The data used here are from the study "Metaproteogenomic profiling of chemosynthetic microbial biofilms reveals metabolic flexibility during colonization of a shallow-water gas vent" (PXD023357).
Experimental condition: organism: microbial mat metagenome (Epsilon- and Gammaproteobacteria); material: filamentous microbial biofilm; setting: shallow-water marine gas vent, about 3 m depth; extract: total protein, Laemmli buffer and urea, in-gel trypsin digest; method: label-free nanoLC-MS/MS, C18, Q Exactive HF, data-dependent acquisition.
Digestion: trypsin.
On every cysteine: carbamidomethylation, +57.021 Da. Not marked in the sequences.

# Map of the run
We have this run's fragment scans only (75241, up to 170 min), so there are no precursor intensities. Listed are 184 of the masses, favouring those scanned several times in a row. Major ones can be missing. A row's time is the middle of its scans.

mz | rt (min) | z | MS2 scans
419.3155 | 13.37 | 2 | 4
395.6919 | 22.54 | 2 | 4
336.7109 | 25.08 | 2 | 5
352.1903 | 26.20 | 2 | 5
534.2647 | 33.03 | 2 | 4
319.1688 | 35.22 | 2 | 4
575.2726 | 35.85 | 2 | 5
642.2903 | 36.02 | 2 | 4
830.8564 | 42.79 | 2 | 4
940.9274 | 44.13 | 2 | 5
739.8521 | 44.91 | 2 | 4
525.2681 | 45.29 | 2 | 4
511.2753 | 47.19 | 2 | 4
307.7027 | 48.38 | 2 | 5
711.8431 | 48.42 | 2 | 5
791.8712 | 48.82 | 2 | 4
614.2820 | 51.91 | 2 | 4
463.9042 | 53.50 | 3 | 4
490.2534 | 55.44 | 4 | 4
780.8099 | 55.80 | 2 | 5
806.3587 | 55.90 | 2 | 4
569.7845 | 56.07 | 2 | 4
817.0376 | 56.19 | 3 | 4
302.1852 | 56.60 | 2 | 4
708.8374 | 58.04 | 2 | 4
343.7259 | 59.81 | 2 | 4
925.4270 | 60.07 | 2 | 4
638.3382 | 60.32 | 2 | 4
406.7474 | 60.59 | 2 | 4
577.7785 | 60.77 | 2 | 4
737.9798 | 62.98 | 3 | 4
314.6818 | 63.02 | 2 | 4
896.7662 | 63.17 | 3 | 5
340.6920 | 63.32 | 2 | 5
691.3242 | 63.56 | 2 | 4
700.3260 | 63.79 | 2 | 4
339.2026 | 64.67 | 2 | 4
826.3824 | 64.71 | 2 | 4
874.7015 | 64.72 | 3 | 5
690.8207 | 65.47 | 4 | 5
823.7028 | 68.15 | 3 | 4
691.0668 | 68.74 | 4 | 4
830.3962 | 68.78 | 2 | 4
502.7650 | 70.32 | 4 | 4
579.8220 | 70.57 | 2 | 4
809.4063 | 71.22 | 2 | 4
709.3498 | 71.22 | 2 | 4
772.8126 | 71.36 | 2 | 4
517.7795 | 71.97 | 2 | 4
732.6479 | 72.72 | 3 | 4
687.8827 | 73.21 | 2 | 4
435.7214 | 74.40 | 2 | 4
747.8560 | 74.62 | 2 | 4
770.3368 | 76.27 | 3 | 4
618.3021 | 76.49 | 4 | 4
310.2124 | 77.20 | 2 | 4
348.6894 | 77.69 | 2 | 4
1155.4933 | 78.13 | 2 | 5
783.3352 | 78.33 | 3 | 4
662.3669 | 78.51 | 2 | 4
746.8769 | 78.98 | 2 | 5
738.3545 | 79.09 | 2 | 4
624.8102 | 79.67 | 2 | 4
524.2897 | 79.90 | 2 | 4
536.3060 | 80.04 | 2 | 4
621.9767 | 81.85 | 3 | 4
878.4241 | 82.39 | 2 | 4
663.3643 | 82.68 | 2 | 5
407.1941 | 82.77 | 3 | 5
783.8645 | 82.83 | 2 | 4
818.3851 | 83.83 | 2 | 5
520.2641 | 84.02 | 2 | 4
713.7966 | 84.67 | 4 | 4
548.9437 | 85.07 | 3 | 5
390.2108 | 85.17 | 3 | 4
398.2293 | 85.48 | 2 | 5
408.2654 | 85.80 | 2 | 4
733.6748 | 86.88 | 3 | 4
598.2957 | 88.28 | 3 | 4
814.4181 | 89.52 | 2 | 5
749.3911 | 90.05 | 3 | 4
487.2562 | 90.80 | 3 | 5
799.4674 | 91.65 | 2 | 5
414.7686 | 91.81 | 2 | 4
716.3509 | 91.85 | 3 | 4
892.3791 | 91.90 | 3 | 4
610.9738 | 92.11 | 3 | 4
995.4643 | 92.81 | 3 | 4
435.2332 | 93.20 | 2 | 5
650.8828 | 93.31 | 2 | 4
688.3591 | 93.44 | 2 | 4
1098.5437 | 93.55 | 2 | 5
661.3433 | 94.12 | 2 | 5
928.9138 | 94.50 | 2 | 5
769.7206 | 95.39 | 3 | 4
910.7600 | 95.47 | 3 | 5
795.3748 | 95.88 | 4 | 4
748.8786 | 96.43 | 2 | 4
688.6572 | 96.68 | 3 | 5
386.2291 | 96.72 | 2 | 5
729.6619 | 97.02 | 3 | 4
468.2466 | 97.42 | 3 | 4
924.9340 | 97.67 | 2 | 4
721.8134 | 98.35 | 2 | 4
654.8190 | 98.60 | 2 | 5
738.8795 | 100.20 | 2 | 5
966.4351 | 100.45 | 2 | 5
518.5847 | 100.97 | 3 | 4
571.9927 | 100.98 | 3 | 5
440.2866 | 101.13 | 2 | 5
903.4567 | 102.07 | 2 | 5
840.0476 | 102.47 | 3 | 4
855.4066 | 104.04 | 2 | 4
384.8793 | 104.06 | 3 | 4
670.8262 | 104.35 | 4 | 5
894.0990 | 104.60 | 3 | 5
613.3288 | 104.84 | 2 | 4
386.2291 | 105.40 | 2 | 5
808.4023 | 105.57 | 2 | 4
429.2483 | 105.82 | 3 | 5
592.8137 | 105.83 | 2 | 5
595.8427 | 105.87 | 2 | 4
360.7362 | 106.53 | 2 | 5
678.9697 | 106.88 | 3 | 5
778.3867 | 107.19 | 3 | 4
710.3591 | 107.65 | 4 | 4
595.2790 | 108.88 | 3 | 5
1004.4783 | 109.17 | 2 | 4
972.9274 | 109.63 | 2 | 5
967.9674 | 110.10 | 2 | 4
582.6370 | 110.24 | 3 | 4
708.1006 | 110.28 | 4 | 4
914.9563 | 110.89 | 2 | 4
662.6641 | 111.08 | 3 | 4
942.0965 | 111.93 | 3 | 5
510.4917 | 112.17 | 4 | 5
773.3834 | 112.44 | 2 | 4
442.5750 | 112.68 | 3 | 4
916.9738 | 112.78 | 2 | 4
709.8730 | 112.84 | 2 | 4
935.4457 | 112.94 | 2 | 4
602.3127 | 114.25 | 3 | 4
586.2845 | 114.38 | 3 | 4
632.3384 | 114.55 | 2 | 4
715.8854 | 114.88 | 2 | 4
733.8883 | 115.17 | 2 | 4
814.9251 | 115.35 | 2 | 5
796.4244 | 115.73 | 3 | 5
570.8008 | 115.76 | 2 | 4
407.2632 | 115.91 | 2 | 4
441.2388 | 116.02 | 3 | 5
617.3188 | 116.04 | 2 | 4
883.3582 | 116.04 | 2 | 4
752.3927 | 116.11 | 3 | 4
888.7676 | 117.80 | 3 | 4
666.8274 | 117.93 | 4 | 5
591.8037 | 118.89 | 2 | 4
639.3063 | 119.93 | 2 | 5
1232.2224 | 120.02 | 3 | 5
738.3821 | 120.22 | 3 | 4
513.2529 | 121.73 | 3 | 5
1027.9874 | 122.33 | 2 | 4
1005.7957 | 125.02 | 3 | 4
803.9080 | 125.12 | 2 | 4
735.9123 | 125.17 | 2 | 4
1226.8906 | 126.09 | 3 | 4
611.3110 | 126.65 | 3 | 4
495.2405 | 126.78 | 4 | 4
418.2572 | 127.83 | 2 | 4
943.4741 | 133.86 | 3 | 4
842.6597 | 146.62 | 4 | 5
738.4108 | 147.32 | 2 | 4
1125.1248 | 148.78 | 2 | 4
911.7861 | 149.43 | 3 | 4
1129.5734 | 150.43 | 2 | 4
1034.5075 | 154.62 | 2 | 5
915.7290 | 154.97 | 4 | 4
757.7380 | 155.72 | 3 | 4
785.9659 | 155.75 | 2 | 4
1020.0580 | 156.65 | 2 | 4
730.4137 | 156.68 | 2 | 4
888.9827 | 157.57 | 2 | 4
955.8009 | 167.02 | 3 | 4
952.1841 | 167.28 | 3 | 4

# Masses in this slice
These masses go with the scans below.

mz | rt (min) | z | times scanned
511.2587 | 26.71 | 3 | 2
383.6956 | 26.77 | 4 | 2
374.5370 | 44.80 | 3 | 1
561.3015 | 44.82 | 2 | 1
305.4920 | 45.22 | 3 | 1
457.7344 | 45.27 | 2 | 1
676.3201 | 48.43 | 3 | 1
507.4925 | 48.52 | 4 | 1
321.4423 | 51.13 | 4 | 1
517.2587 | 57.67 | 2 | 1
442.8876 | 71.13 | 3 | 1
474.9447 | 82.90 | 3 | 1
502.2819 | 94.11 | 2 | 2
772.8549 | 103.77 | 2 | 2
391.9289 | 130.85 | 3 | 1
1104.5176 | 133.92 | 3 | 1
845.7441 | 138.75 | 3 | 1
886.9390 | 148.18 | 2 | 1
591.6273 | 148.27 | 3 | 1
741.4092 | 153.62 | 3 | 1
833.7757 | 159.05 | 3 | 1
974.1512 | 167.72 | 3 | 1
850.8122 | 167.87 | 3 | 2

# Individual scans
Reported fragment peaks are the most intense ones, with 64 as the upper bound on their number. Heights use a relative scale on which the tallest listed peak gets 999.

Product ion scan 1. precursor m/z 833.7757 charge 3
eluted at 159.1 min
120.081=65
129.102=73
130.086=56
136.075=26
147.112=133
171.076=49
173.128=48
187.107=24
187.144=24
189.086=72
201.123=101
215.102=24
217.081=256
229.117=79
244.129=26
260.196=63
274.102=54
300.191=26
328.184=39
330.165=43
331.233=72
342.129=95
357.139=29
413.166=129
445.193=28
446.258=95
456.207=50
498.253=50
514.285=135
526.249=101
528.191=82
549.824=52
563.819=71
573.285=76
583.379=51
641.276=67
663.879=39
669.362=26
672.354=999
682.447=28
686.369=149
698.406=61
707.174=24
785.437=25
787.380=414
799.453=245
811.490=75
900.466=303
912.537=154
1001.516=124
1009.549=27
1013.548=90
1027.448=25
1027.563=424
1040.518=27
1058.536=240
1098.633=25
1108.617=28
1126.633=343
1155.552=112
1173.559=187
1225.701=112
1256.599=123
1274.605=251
ID: TDLDKLILN(+0.98)VVTDGTLDPEDAIK
Certainty: 0.99
Close rivals: none close
Matched peaks: 147.112 y1 | 260.196 y2 | 331.233 y3 | 446.258 y4 | 672.354 y6 | 787.380 y7 | 900.466 y8 | 1001.516 y9 | 1058.536 y10 | 1173.559 y11 | 1274.605 y12 | 217.081 b2 | 330.165 b3 | 445.193 b4 | 573.285 b5 | 686.369 b6 | 799.453 b7 | 912.537 b8 | 1027.563 b9 | 514.285 b9^2+ | 1126.633 b10 | 563.819 b10^2+ | 1225.701 b11 | 663.879 b12^2+ | 129.102 y1-H2O | 130.086 y1-NH3 | 1040.518 y10-H2O | 1155.552 y11-H2O | 1256.599 y12-H2O | 1009.549 b9-H2O | 1108.617 b10-H2O | 189.086 a2 | 1098.633 a10 | 173.128 internal VT-CO | 187.107 internal N(+0.98)V-CO | 201.123 internal VT | 215.102 internal N(+0.98)V | 229.117 internal DL | 244.129 internal DK | 274.102 internal TDG | 300.191 internal VVT | 328.184 internal LN(+0.98)V | 342.129 internal DPE | 413.166 internal PEDA | 526.249 internal PEDAI

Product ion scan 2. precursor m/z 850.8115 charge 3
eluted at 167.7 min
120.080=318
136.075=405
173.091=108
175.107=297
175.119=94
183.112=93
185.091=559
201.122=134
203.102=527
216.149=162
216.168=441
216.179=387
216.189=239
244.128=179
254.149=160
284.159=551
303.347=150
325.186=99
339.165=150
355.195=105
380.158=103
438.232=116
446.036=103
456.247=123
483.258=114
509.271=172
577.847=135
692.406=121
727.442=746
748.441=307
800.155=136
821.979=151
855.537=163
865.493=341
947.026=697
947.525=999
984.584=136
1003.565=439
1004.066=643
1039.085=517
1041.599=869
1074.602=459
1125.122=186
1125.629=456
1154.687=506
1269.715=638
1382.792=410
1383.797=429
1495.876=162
ID: TTVTAAIYSFLLDLGEKPALLGTR
Certainty: 0.99
Close rivals: none close
Matched peaks: 175.119 y1 | 727.442 y7 | 855.537 y8 | 984.584 y9 | 1041.599 y10 | 1154.687 y11 | 577.847 y11^2+ | 1269.715 y12 | 1382.792 y13 | 1495.876 y14 | 748.441 y14^2+ | 821.979 y15^2+ | 865.493 y16^2+ | 947.026 y17^2+ | 1003.565 y18^2+ | 1039.085 y19^2+ | 1074.602 y20^2+ | 1125.122 y21^2+ | 203.102 b2 | 185.091 b2-H2O | 284.159 b3-H2O | 456.247 b5-H2O | 175.107 a2 | 173.091 internal TA | 183.112 internal TV-H2O | 201.122 internal TV | 244.128 internal TAA | 355.195 internal EKP | 120.080 immonium F | 136.075 immonium Y | 947.525 y17^2+ isotope | 1004.066 y18^2+ isotope | 1125.629 y21^2+ isotope | 1383.797 y13 isotope

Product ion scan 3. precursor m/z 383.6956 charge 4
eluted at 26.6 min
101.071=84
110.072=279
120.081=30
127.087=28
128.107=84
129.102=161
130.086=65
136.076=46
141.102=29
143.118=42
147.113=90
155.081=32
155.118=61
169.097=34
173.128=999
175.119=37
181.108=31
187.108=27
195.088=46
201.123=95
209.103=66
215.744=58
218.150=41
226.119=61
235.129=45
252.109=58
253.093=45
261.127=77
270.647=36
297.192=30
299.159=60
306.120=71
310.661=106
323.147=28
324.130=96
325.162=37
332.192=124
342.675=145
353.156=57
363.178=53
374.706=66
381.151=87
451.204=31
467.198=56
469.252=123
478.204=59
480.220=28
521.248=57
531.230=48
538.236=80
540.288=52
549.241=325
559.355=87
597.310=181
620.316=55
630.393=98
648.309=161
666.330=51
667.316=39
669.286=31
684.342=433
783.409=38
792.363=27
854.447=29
ID: TVADHGPAVSGAHNAK
Certainty: 0.99
Close rivals: none close
Matched peaks: 147.113 y1 | 218.150 y2 | 332.192 y3 | 469.252 y4 | 235.129 y4^2+ | 540.288 y5 | 270.647 y5^2+ | 597.310 y6 | 299.159 y6^2+ | 684.342 y7 | 342.675 y7^2+ | 783.409 y8 | 854.447 y9 | 666.330 y14^2+ | 201.123 b2 | 129.102 y1-H2O | 130.086 y1-NH3 | 667.316 y7-NH3 | 173.128 a2 | 127.087 internal GP-CO | 141.102 internal PA-CO | 155.081 internal GP | 169.097 internal PA | 181.108 internal AH-CO | 187.108 internal VS | 195.088 internal HG | 209.103 internal AH | 226.119 internal GPA | 252.109 internal HN | 253.093 internal DH | 323.147 internal AHN | 324.130 internal ADH | 353.156 internal SGAH | 363.178 internal HGPA | 381.151 internal ADHG | 110.072 immonium H

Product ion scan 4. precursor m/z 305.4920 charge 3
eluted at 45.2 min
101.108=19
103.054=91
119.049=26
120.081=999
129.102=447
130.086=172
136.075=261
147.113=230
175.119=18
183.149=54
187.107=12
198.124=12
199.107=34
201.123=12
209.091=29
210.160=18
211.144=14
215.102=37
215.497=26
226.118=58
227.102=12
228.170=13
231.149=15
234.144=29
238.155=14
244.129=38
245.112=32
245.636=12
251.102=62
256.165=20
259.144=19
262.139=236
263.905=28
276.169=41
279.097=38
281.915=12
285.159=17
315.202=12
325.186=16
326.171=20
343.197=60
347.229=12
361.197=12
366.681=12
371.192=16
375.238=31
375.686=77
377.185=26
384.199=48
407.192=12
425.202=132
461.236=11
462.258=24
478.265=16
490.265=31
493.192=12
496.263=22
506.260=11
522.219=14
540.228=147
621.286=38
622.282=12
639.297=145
ID: KFDVYDK
Certainty: 0.75
Close rivals: KFVDYDK (0.15)
Matched peaks under the best match: 147.113 y1 | 262.139 y2 | 425.202 y3 | 639.297 y5 | 276.169 b2 | 490.265 b4 | 245.636 b4^2+ | 129.102 y1-H2O | 130.086 y1-NH3 | 244.129 y2-H2O | 245.112 y2-NH3 | 407.192 y3-H2O | 506.260 y4-H2O | 621.286 y5-H2O | 259.144 b2-NH3 | 101.108 a1 | 187.107 internal DV-CO | 215.102 internal DV | 251.102 internal YD-CO | 279.097 internal YD | 493.192 internal DVYD | 120.081 immonium F | 136.075 immonium Y

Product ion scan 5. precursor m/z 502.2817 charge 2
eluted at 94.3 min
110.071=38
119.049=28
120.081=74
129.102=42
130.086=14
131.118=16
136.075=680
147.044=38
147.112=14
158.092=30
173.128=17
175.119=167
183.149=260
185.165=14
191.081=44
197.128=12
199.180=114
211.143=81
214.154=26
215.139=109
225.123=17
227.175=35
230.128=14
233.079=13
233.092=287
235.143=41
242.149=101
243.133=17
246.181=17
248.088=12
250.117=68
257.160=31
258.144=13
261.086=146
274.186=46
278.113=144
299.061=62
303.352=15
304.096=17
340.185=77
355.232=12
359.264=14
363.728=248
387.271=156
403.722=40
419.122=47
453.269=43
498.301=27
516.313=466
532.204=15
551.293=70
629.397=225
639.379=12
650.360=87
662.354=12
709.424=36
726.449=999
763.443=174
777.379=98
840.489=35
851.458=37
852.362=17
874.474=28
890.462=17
ID: YNPIEIVR
Certainty: 0.99
Close rivals: none close
Matched peaks: 175.119 y1 | 274.186 y2 | 387.271 y3 | 516.313 y4 | 629.397 y5 | 726.449 y6 | 363.728 y6^2+ | 840.489 y7 | 278.113 b2 | 158.092 y1-NH3 | 257.160 y2-NH3 | 498.301 y4-H2O | 709.424 y6-NH3 | 261.086 b2-NH3 | 250.117 a2 | 183.149 internal PI-CO | 211.143 internal PI | 215.139 internal IE-CO | 225.123 internal IE-H2O | 243.133 internal IE | 340.185 internal PIE | 453.269 internal PIEI | 136.075 immonium Y

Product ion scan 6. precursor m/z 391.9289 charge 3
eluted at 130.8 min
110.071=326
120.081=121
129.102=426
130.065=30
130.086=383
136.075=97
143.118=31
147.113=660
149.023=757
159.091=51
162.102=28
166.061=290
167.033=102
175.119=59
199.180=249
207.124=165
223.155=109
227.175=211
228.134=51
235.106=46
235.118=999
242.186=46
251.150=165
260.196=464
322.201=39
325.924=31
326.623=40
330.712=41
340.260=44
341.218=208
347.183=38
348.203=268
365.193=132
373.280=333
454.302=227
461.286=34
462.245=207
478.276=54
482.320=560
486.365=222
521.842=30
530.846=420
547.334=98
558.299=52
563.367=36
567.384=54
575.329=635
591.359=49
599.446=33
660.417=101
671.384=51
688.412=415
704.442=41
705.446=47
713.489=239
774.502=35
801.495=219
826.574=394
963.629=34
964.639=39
ID: IPHINILLLK
Certainty: 0.99
Close rivals: none close
Matched peaks: 147.113 y1 | 260.196 y2 | 373.280 y3 | 486.365 y4 | 599.446 y5 | 713.489 y6 | 826.574 y7 | 963.629 y8 | 482.320 y8^2+ | 530.846 y9^2+ | 348.203 b3 | 461.286 b4 | 575.329 b5 | 688.412 b6 | 801.495 b7 | 129.102 y1-H2O | 130.086 y1-NH3 | 242.186 y2-H2O | 558.299 b5-NH3 | 671.384 b6-NH3 | 547.334 a5 | 660.417 a6 | 199.180 internal IL-CO | 207.124 internal PH-CO | 223.155 internal HI-CO | 227.175 internal IL | 228.134 internal IN | 235.118 internal PH | 251.150 internal HI | 340.260 internal ILL | 341.218 internal INI | 365.193 internal HIN | 454.302 internal INIL | 462.245 internal PHIN | 478.276 internal HINI | 110.071 immonium H | 964.639 y8 isotope

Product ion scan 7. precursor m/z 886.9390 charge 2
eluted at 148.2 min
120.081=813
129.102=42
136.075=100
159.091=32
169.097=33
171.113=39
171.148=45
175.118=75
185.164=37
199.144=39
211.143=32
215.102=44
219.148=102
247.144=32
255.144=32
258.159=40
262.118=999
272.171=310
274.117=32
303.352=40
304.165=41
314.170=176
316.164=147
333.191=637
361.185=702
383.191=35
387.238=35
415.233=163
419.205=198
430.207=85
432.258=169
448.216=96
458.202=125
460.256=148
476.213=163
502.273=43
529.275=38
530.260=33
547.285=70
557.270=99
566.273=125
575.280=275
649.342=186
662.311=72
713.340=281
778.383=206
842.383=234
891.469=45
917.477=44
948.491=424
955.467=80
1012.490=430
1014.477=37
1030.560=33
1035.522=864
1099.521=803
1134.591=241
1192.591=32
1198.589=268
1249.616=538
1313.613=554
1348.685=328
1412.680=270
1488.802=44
ID: GGFVVDVSGLEFFM(+15.99)PR
Certainty: 0.99
Close rivals: none close
Matched peaks: 175.118 y1 | 272.171 y2 | 419.205 y3 | 566.273 y4 | 713.340 y5 | 842.383 y6 | 955.467 y7 | 1012.490 y8 | 1099.521 y9 | 1198.589 y10 | 1313.613 y11 | 1412.680 y12 | 262.118 b3 | 361.185 b4 | 460.256 b5 | 575.280 b6 | 255.144 y2-NH3 | 502.273 y4-CH4SO | 649.342 y5-CH4SO | 778.383 y6-CH4SO | 891.469 y7-CH4SO | 948.491 y8-CH4SO | 1035.522 y9-CH4SO | 1134.591 y10-CH4SO | 1249.616 y11-CH4SO | 1348.685 y12-CH4SO | 557.270 b6-H2O | 333.191 a4 | 432.258 a5 | 547.285 a6 | 171.113 internal GL | 171.148 internal VV-CO | 199.144 internal VV | 215.102 internal VD | 219.148 internal FV-CO | 247.144 internal FV | 304.165 internal GFV | 314.170 internal VVD | 120.081 immonium F

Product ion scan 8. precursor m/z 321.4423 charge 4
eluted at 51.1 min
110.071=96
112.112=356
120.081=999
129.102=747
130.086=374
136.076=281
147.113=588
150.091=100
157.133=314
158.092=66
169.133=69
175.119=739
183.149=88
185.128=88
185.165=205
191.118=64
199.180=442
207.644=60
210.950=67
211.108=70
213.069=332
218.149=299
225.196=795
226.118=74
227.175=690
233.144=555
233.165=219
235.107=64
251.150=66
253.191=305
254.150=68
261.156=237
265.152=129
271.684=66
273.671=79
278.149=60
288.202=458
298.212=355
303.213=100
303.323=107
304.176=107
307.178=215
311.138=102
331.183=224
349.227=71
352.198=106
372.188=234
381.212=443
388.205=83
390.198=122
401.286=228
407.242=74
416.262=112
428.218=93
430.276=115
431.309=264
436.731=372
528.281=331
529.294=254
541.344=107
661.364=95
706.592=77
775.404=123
ID: not identified

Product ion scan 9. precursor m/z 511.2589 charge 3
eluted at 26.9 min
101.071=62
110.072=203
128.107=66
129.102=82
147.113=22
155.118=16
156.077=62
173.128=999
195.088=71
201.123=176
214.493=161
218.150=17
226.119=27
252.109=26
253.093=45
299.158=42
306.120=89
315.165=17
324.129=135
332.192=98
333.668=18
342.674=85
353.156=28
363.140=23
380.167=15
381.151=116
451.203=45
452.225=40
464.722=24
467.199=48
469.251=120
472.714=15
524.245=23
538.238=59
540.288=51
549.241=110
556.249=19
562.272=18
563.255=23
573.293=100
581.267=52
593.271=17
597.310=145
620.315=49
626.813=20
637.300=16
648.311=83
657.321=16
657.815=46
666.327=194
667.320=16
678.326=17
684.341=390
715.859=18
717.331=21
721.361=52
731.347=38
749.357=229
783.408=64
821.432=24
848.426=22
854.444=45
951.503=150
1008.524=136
The same neutral mass as scan 3, at another charge and at about the same time. Shared peaks include scan 3's y5, y6, y6^2+, y7, y7^2+, y8, y9 and y14^2+.
ID: TVADHGPAVSGAHNAK
Certainty: 0.99
Close rivals: none close
Matched peaks: 147.113 y1 | 218.150 y2 | 332.192 y3 | 469.251 y4 | 540.288 y5 | 597.310 y6 | 299.158 y6^2+ | 684.341 y7 | 342.674 y7^2+ | 783.408 y8 | 854.444 y9 | 951.503 y10 | 1008.524 y11 | 573.293 y12^2+ | 666.327 y14^2+ | 715.859 y15^2+ | 201.123 b2 | 524.245 b5 | 581.267 b6 | 678.326 b7 | 749.357 b8 | 848.426 b9 | 657.815 b14^2+ | 129.102 y1-H2O | 315.165 y3-NH3 | 452.225 y4-NH3 | 667.320 y7-NH3 | 333.668 y7-H2O^2+ | 657.321 y14-H2O^2+ | 563.255 b6-H2O | 731.347 b8-H2O | 173.128 a2 | 721.361 a8 | 195.088 internal HG | 226.119 internal GPA | 252.109 internal HN | 253.093 internal DH | 324.129 internal ADH | 353.156 internal SGAH | 380.167 internal GAHN | 381.151 internal ADHG | 110.072 immonium H

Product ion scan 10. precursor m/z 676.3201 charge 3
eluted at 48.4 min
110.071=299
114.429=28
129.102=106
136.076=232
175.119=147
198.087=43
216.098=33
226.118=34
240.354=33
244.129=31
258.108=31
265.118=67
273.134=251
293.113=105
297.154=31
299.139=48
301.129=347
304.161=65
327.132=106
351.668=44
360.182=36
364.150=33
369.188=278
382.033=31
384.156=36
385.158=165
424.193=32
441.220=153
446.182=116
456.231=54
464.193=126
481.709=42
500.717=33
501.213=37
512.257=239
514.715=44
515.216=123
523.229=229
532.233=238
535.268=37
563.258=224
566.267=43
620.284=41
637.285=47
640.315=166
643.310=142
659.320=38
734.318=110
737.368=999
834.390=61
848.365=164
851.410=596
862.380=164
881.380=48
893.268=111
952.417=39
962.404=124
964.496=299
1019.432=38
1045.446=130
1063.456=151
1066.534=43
ID: HYYVGGGNNTLNPQAHER
Certainty: 0.99
Close rivals: none close
Matched peaks: 175.119 y1 | 304.161 y2 | 441.220 y3 | 512.257 y4 | 640.315 y5 | 737.368 y6 | 369.188 y6^2+ | 851.410 y7 | 964.496 y8 | 301.129 b2 | 464.193 b3 | 563.258 b4 | 620.284 b5 | 734.318 b7 | 848.365 b8 | 962.404 b9 | 481.709 b9^2+ | 1063.456 b10 | 532.233 b10^2+ | 424.193 y3-NH3 | 360.182 y6-H2O^2+ | 834.390 y7-NH3 | 446.182 b3-H2O | 1045.446 b10-H2O | 523.229 b10-H2O^2+ | 637.285 b12-NH3^2+ | 273.134 a2 | 535.268 a4 | 198.087 internal NT-H2O | 216.098 internal NT | 226.118 internal PQ | 297.154 internal PQA | 299.139 internal YY-CO | 327.132 internal YY | 110.071 immonium H | 136.076 immonium Y

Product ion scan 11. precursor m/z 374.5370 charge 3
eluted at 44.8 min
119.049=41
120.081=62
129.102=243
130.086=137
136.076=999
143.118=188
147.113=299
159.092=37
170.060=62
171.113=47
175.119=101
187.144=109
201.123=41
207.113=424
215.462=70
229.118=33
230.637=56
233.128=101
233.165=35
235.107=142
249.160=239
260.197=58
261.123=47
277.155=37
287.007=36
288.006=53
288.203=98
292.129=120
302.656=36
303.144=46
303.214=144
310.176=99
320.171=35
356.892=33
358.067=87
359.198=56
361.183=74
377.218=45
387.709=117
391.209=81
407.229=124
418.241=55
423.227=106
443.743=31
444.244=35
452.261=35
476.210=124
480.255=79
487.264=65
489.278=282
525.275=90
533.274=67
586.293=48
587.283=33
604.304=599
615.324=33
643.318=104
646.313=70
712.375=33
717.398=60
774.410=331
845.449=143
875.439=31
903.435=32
ID: IYAGIDADRK
Certainty: 0.99
Close rivals: none close
Matched peaks: 147.113 y1 | 303.214 y2 | 418.241 y3 | 489.278 y4 | 604.304 y5 | 302.656 y5^2+ | 359.198 y6^2+ | 774.410 y7 | 387.709 y7^2+ | 845.449 y8 | 423.227 y8^2+ | 277.155 b2 | 129.102 y1-H2O | 130.086 y1-NH3 | 586.293 y5-H2O | 587.283 y5-NH3 | 249.160 a2 | 143.118 internal GI-CO | 171.113 internal GI | 201.123 internal ID-CO | 207.113 internal YA-CO | 229.118 internal ID | 235.107 internal YA | 292.129 internal YAG | 136.076 immonium Y

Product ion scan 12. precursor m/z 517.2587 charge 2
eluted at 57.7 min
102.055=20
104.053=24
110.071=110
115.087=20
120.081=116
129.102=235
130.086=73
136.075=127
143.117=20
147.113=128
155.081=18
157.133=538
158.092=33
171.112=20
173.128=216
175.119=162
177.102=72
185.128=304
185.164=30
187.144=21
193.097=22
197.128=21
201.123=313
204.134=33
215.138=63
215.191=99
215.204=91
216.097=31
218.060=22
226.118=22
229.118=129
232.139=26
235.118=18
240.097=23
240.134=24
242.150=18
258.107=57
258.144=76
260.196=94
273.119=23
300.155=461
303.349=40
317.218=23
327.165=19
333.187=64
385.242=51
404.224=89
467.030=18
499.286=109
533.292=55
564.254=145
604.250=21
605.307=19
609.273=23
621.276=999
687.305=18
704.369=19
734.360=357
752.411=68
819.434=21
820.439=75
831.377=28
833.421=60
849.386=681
ID: ALDIGCATGR
Certainty: 0.98
Close rivals: none close
Matched peaks: 175.119 y1 | 232.139 y2 | 333.187 y3 | 404.224 y4 | 564.254 y5 | 621.276 y6 | 734.360 y7 | 849.386 y8 | 185.128 b2 | 300.155 b3 | 158.092 y1-NH3 | 604.250 y6-NH3 | 831.377 y8-H2O | 157.133 a2 | 143.117 internal IG-CO | 171.112 internal IG | 201.123 internal LD-CO | 218.060 internal GC | 229.118 internal LD

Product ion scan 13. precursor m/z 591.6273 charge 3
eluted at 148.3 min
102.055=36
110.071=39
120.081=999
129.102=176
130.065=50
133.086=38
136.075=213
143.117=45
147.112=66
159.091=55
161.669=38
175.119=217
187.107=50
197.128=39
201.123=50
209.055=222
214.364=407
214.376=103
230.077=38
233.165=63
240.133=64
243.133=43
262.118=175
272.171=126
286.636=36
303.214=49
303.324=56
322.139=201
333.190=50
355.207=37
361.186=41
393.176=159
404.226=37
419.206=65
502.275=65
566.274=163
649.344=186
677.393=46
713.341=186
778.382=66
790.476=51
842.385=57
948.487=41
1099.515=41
The same neutral mass as scan 7, at another charge and at about the same time. Recurring here: that scan's b4, y1, y2, y3, y4, y5, y6 and y9.
ID: GGFVVDVSGLEFFM(+15.99)PR
Certainty: 0.99
Close rivals: none close
Matched peaks: 175.119 y1 | 272.171 y2 | 419.206 y3 | 566.274 y4 | 713.341 y5 | 842.385 y6 | 1099.515 y9 | 262.118 b3 | 361.186 b4 | 355.207 y3-CH4SO | 502.275 y4-CH4SO | 649.344 y5-CH4SO | 778.382 y6-CH4SO | 948.487 y8-CH4SO | 333.190 a4 | 187.107 internal VS | 243.133 internal LE | 102.055 immonium E | 120.081 immonium F

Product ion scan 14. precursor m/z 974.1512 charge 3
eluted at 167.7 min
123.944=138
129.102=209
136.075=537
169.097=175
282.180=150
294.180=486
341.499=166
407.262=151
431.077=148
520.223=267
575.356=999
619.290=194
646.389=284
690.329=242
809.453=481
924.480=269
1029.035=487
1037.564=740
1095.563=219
ID: AMM(+15.99)GLVAPVLTYTCDEILDYAPAIFK with an M+2 precursor
Certainty: 0.50
Close rivals: AM(+15.99)MGLVAPVLTYTCDEILDYAPAIFK with an M+2 precursor (0.40)
Matched peaks under the best match: 294.180 y2 | 407.262 y3 | 575.356 y5 | 646.389 y6 | 809.453 y7 | 924.480 y8 | 1037.564 y9 | 520.223 b5 | 619.290 b6 | 690.329 b7 | 129.102 y1-H2O | 169.097 internal AP | 282.180 internal PAI | 136.075 immonium Y

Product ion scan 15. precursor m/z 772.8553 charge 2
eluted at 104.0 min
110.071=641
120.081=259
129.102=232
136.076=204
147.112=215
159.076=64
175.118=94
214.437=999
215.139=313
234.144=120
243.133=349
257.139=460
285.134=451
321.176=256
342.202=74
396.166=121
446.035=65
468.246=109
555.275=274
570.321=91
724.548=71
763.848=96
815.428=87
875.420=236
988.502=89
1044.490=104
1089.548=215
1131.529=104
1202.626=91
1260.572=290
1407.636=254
ID: HFESGGDFLSFSSK
Certainty: 0.99
Close rivals: none close
Matched peaks: 147.112 y1 | 234.144 y2 | 321.176 y3 | 468.246 y4 | 555.275 y5 | 815.428 y7 | 1044.490 y10 | 1131.529 y11 | 1260.572 y12 | 1407.636 y13 | 285.134 b2 | 129.102 y1-H2O | 396.166 b3-H2O | 257.139 a2 | 763.848 parent-H2O^2+ | 110.071 immonium H | 120.081 immonium F

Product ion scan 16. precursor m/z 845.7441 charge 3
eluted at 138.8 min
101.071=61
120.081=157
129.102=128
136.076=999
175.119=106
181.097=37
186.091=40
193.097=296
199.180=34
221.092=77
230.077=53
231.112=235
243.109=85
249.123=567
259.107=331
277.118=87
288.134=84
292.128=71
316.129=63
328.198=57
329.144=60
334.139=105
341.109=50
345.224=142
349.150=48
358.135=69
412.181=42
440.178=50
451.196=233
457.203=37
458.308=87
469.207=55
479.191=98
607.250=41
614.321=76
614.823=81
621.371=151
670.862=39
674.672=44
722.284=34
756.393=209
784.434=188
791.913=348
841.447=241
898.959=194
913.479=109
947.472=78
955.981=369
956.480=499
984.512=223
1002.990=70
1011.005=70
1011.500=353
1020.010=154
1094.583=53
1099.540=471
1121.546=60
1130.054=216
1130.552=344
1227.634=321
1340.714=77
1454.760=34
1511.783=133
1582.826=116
ID: EFGYQNDVAGNIKDGE(+14.02)YYLGIR
Certainty: 0.55
Close rivals: EFGYQNDVAGNIKD(+14.02)GEYYLGIR (0.15); other (0.30)
Matched peaks under the best match: 175.119 y1 | 345.224 y3 | 458.308 y4 | 621.371 y5 | 784.434 y6 | 984.512 y8 | 1099.540 y9 | 1227.634 y10 | 614.321 y10^2+ | 1340.714 y11 | 670.862 y11^2+ | 1454.760 y12 | 1511.783 y13 | 756.393 y13^2+ | 1582.826 y14 | 791.913 y14^2+ | 841.447 y15^2+ | 898.959 y16^2+ | 955.981 y17^2+ | 1020.010 y18^2+ | 1130.054 y20^2+ | 277.118 b2 | 334.139 b3 | 328.198 y3-NH3 | 947.472 y17-NH3^2+ | 1011.005 y18-H2O^2+ | 1011.500 y18-NH3^2+ | 1121.546 y20-NH3^2+ | 259.107 b2-H2O | 316.129 b3-H2O | 479.191 b4-H2O | 607.250 b5-H2O | 249.123 a2 | 193.097 internal GY-CO | 221.092 internal GY | 230.077 internal ND | 243.109 internal QN | 292.128 internal YQ | 329.144 internal NDV | 349.150 internal GYQ | 358.135 internal QND | 457.203 internal QNDV | 101.071 immonium Q | 120.081 immonium F | 136.076 immonium Y | 614.823 y10^2+ isotope | 956.480 y17^2+ isotope | 1130.552 y20^2+ isotope

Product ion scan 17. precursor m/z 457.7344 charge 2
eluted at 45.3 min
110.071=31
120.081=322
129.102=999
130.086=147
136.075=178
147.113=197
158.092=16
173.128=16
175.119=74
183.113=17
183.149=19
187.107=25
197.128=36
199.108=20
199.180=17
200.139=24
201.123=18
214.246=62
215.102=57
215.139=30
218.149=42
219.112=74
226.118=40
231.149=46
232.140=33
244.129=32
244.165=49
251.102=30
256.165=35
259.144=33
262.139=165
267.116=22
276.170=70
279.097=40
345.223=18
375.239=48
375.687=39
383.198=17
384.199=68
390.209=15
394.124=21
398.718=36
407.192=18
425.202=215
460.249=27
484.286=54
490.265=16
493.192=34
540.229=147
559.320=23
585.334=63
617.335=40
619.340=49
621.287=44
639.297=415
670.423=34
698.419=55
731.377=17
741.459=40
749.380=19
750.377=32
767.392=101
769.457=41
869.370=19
ID: FKDVYDK
Certainty: 0.65
Close rivals: KFDVYDK (0.05); other (0.30)
Matched peaks under the best match: 147.113 y1 | 262.139 y2 | 425.202 y3 | 639.297 y5 | 767.392 y6 | 384.199 y6^2+ | 276.170 b2 | 490.265 b4 | 129.102 y1-H2O | 130.086 y1-NH3 | 244.129 y2-H2O | 407.192 y3-H2O | 621.287 y5-H2O | 749.380 y6-H2O | 375.687 y6-NH3^2+ | 259.144 b2-NH3 | 187.107 internal DV-CO | 215.102 internal DV | 251.102 internal YD-CO | 279.097 internal YD | 493.192 internal DVYD | 120.081 immonium F | 136.075 immonium Y

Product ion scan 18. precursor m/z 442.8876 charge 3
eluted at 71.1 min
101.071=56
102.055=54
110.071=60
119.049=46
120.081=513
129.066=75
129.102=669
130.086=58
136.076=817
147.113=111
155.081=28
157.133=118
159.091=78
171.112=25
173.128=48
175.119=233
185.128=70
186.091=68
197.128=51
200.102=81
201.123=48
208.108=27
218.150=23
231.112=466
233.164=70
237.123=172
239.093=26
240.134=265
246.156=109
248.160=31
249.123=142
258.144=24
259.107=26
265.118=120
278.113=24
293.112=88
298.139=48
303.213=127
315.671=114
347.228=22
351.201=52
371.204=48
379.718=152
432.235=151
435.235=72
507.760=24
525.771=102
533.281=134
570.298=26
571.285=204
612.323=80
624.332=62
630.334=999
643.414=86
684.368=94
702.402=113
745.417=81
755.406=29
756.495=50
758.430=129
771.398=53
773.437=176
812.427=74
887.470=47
ID: EFYEKPTWAR
Certainty: 0.99
Close rivals: none close
Matched peaks: 175.119 y1 | 246.156 y2 | 432.235 y3 | 533.281 y4 | 630.334 y5 | 315.671 y5^2+ | 758.430 y6 | 379.718 y6^2+ | 887.470 y7 | 525.771 y8^2+ | 208.108 y3-NH3^2+ | 612.323 y5-H2O | 371.204 y6-NH3^2+ | 435.235 y7-H2O^2+ | 259.107 b2-H2O | 102.055 a1 | 249.123 a2 | 240.134 internal EK-H2O | 258.144 internal EK | 265.118 internal YE-CO | 293.112 internal YE | 120.081 immonium F | 136.076 immonium Y | 159.091 immonium W

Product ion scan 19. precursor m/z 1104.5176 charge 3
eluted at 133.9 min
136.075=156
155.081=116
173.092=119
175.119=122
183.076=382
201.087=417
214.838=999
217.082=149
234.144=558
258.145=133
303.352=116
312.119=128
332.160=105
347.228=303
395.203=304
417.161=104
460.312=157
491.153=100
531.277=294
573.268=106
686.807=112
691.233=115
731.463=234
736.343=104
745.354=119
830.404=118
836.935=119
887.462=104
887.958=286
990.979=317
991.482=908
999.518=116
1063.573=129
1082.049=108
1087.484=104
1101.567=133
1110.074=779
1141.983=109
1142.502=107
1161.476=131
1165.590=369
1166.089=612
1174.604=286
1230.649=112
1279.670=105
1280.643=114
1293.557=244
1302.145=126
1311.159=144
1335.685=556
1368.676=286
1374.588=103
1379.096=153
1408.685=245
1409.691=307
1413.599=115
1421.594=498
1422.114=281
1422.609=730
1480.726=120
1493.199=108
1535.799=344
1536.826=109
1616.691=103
ID: EAESCDCLQGFQLTHSLGGGTGSGMGTLLISK
Certainty: 0.60
Close rivals: EAESCDCLQGFQLTHSLGGGTGSGMGTLLLSK (0.25)
Matched peaks under the best match: 234.144 y2 | 347.228 y3 | 460.312 y4 | 731.463 y7 | 1063.573 y11 | 1335.685 y15 | 1535.799 y17 | 836.935 y18^2+ | 887.462 y19^2+ | 1110.074 y23^2+ | 1230.649 y25^2+ | 201.087 b2 | 417.161 b4 | 999.518 y21-NH3^2+ | 1101.567 y23-NH3^2+ | 1165.590 y24-NH3^2+ | 1302.145 y26-NH3^2+ | 183.076 b2-H2O | 312.119 b3-H2O | 173.092 a2 | 258.145 internal SLG | 395.203 internal HSLG | 1166.089 y24-NH3^2+ isotope

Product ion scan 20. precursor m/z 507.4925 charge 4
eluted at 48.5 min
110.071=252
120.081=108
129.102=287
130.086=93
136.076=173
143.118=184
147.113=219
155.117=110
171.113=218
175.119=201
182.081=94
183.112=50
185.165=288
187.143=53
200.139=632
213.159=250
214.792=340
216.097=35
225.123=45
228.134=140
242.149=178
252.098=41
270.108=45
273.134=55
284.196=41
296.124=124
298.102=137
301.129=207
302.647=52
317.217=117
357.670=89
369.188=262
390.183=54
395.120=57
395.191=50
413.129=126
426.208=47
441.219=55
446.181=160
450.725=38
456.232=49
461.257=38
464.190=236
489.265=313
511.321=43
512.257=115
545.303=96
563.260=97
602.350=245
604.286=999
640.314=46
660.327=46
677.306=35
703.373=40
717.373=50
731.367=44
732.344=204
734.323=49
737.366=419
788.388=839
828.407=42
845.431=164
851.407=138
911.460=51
The same neutral mass as scan 10, in a different charge state and at about the same time. Shared peaks include scan 10's b7, y1, y3, y4, y5, y6, y6^2+ and y7.
ID: HYYVGGGNNTLNPQAHER
Certainty: 0.99
Close rivals: none close
Matched peaks: 175.119 y1 | 441.219 y3 | 512.257 y4 | 640.314 y5 | 737.366 y6 | 369.188 y6^2+ | 851.407 y7 | 426.208 y7^2+ | 301.129 b2 | 464.190 b3 | 563.260 b4 | 677.306 b6 | 734.323 b7 | 446.181 b3-H2O | 273.134 a2 | 110.071 immonium H | 136.076 immonium Y

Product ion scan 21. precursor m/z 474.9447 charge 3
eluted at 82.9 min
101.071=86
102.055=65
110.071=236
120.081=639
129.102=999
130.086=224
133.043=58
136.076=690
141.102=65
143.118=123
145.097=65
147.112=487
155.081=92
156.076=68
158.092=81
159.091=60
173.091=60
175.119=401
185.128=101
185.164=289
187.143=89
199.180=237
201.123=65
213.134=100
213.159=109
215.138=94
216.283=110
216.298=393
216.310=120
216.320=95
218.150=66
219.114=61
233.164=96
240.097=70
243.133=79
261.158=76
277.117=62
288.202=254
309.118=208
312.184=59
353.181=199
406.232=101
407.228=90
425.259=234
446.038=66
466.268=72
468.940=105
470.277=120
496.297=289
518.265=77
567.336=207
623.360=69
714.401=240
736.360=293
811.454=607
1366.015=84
ID: unidentified

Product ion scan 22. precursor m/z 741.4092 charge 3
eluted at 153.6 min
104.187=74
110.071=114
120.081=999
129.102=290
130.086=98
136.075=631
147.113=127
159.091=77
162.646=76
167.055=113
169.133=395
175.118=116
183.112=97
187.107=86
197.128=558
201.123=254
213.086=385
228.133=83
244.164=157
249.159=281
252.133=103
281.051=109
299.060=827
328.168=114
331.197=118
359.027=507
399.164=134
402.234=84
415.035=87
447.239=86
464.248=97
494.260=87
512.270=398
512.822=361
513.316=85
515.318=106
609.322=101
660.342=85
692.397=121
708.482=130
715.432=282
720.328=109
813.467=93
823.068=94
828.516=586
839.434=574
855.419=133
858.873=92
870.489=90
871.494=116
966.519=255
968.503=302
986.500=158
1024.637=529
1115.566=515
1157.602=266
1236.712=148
ID: PATLEPMVFPDPVISIAVTPK
Certainty: 0.99
Close rivals: none close
Matched peaks: 147.113 y1 | 244.164 y2 | 515.318 y5 | 715.432 y7 | 828.516 y8 | 1024.637 y10 | 512.822 y10^2+ | 1236.712 y12 | 692.397 y13^2+ | 512.270 b5 | 609.322 b6 | 839.434 b8 | 986.500 b9 | 129.102 y1-H2O | 130.086 y1-NH3 | 249.159 y5-H2O^2+ | 252.133 b3-H2O | 494.260 b5-H2O | 169.133 internal PV-CO | 183.112 internal IS-H2O | 197.128 internal PV | 201.123 internal IS | 213.086 internal PD | 328.168 internal PMV | 120.081 immonium F

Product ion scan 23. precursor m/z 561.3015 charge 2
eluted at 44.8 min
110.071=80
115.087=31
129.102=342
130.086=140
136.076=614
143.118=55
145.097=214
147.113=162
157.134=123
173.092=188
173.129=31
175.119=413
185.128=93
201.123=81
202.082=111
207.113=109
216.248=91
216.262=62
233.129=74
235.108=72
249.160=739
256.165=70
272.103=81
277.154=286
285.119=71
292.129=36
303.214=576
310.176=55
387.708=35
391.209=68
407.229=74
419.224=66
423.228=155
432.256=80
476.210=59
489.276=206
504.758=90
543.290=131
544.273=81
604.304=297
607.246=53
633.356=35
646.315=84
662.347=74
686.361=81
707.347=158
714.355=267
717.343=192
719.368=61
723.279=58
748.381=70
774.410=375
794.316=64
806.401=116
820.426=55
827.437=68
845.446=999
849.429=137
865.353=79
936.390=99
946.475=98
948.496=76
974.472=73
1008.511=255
Same neutral mass as scan 11, in a different charge state and at about the same time. Shared peaks include scan 11's y1, y2, y4, y5, y7, y7^2+, y8 and y8^2+.
ID: IYAGIDADRK
Certainty: 0.99
Close rivals: none close
Matched peaks: 147.113 y1 | 303.214 y2 | 489.276 y4 | 604.304 y5 | 774.410 y7 | 387.708 y7^2+ | 845.446 y8 | 423.228 y8^2+ | 1008.511 y9 | 504.758 y9^2+ | 277.154 b2 | 129.102 y1-H2O | 130.086 y1-NH3 | 827.437 y8-H2O | 249.160 a2 | 207.113 internal YA-CO | 235.108 internal YA | 292.129 internal YAG | 136.076 immonium Y

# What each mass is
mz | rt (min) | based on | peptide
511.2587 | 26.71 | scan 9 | TVADHGPAVSGAHNAK
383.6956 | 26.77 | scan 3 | TVADHGPAVSGAHNAK
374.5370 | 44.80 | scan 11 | IYAGIDADRK
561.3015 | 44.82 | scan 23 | IYAGIDADRK
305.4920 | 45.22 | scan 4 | KFDVYDK (uncertain)
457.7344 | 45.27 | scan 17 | FKDVYDK (uncertain)
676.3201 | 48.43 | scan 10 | HYYVGGGNNTLNPQAHER
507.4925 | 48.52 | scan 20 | HYYVGGGNNTLNPQAHER
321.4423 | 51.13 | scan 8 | unlabelled
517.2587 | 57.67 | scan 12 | ALDIGCATGR
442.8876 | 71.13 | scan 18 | EFYEKPTWAR
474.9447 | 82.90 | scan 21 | unlabelled
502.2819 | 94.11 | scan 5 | YNPIEIVR
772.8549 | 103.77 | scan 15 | HFESGGDFLSFSSK
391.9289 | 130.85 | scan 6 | IPHINILLLK
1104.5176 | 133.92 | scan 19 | EAESCDCLQGFQLTHSLGGGTGSGMGTLLISK (I or L uncertain)
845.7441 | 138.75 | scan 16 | EFGYQNDVAGNIKDGE(+14.02)YYLGIR (uncertain)
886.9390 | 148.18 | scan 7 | GGFVVDVSGLEFFM(+15.99)PR
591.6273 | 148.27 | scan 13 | GGFVVDVSGLEFFM(+15.99)PR
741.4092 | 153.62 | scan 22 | PATLEPMVFPDPVISIAVTPK
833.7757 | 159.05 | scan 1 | TDLDKLILN(+0.98)VVTDGTLDPEDAIK
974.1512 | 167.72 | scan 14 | AMM(+15.99)GLVAPVLTYTCDEILDYAPAIFK with an M+2 precursor (site uncertain)
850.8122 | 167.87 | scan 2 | TTVTAAIYSFLLDLGEKPALLGTR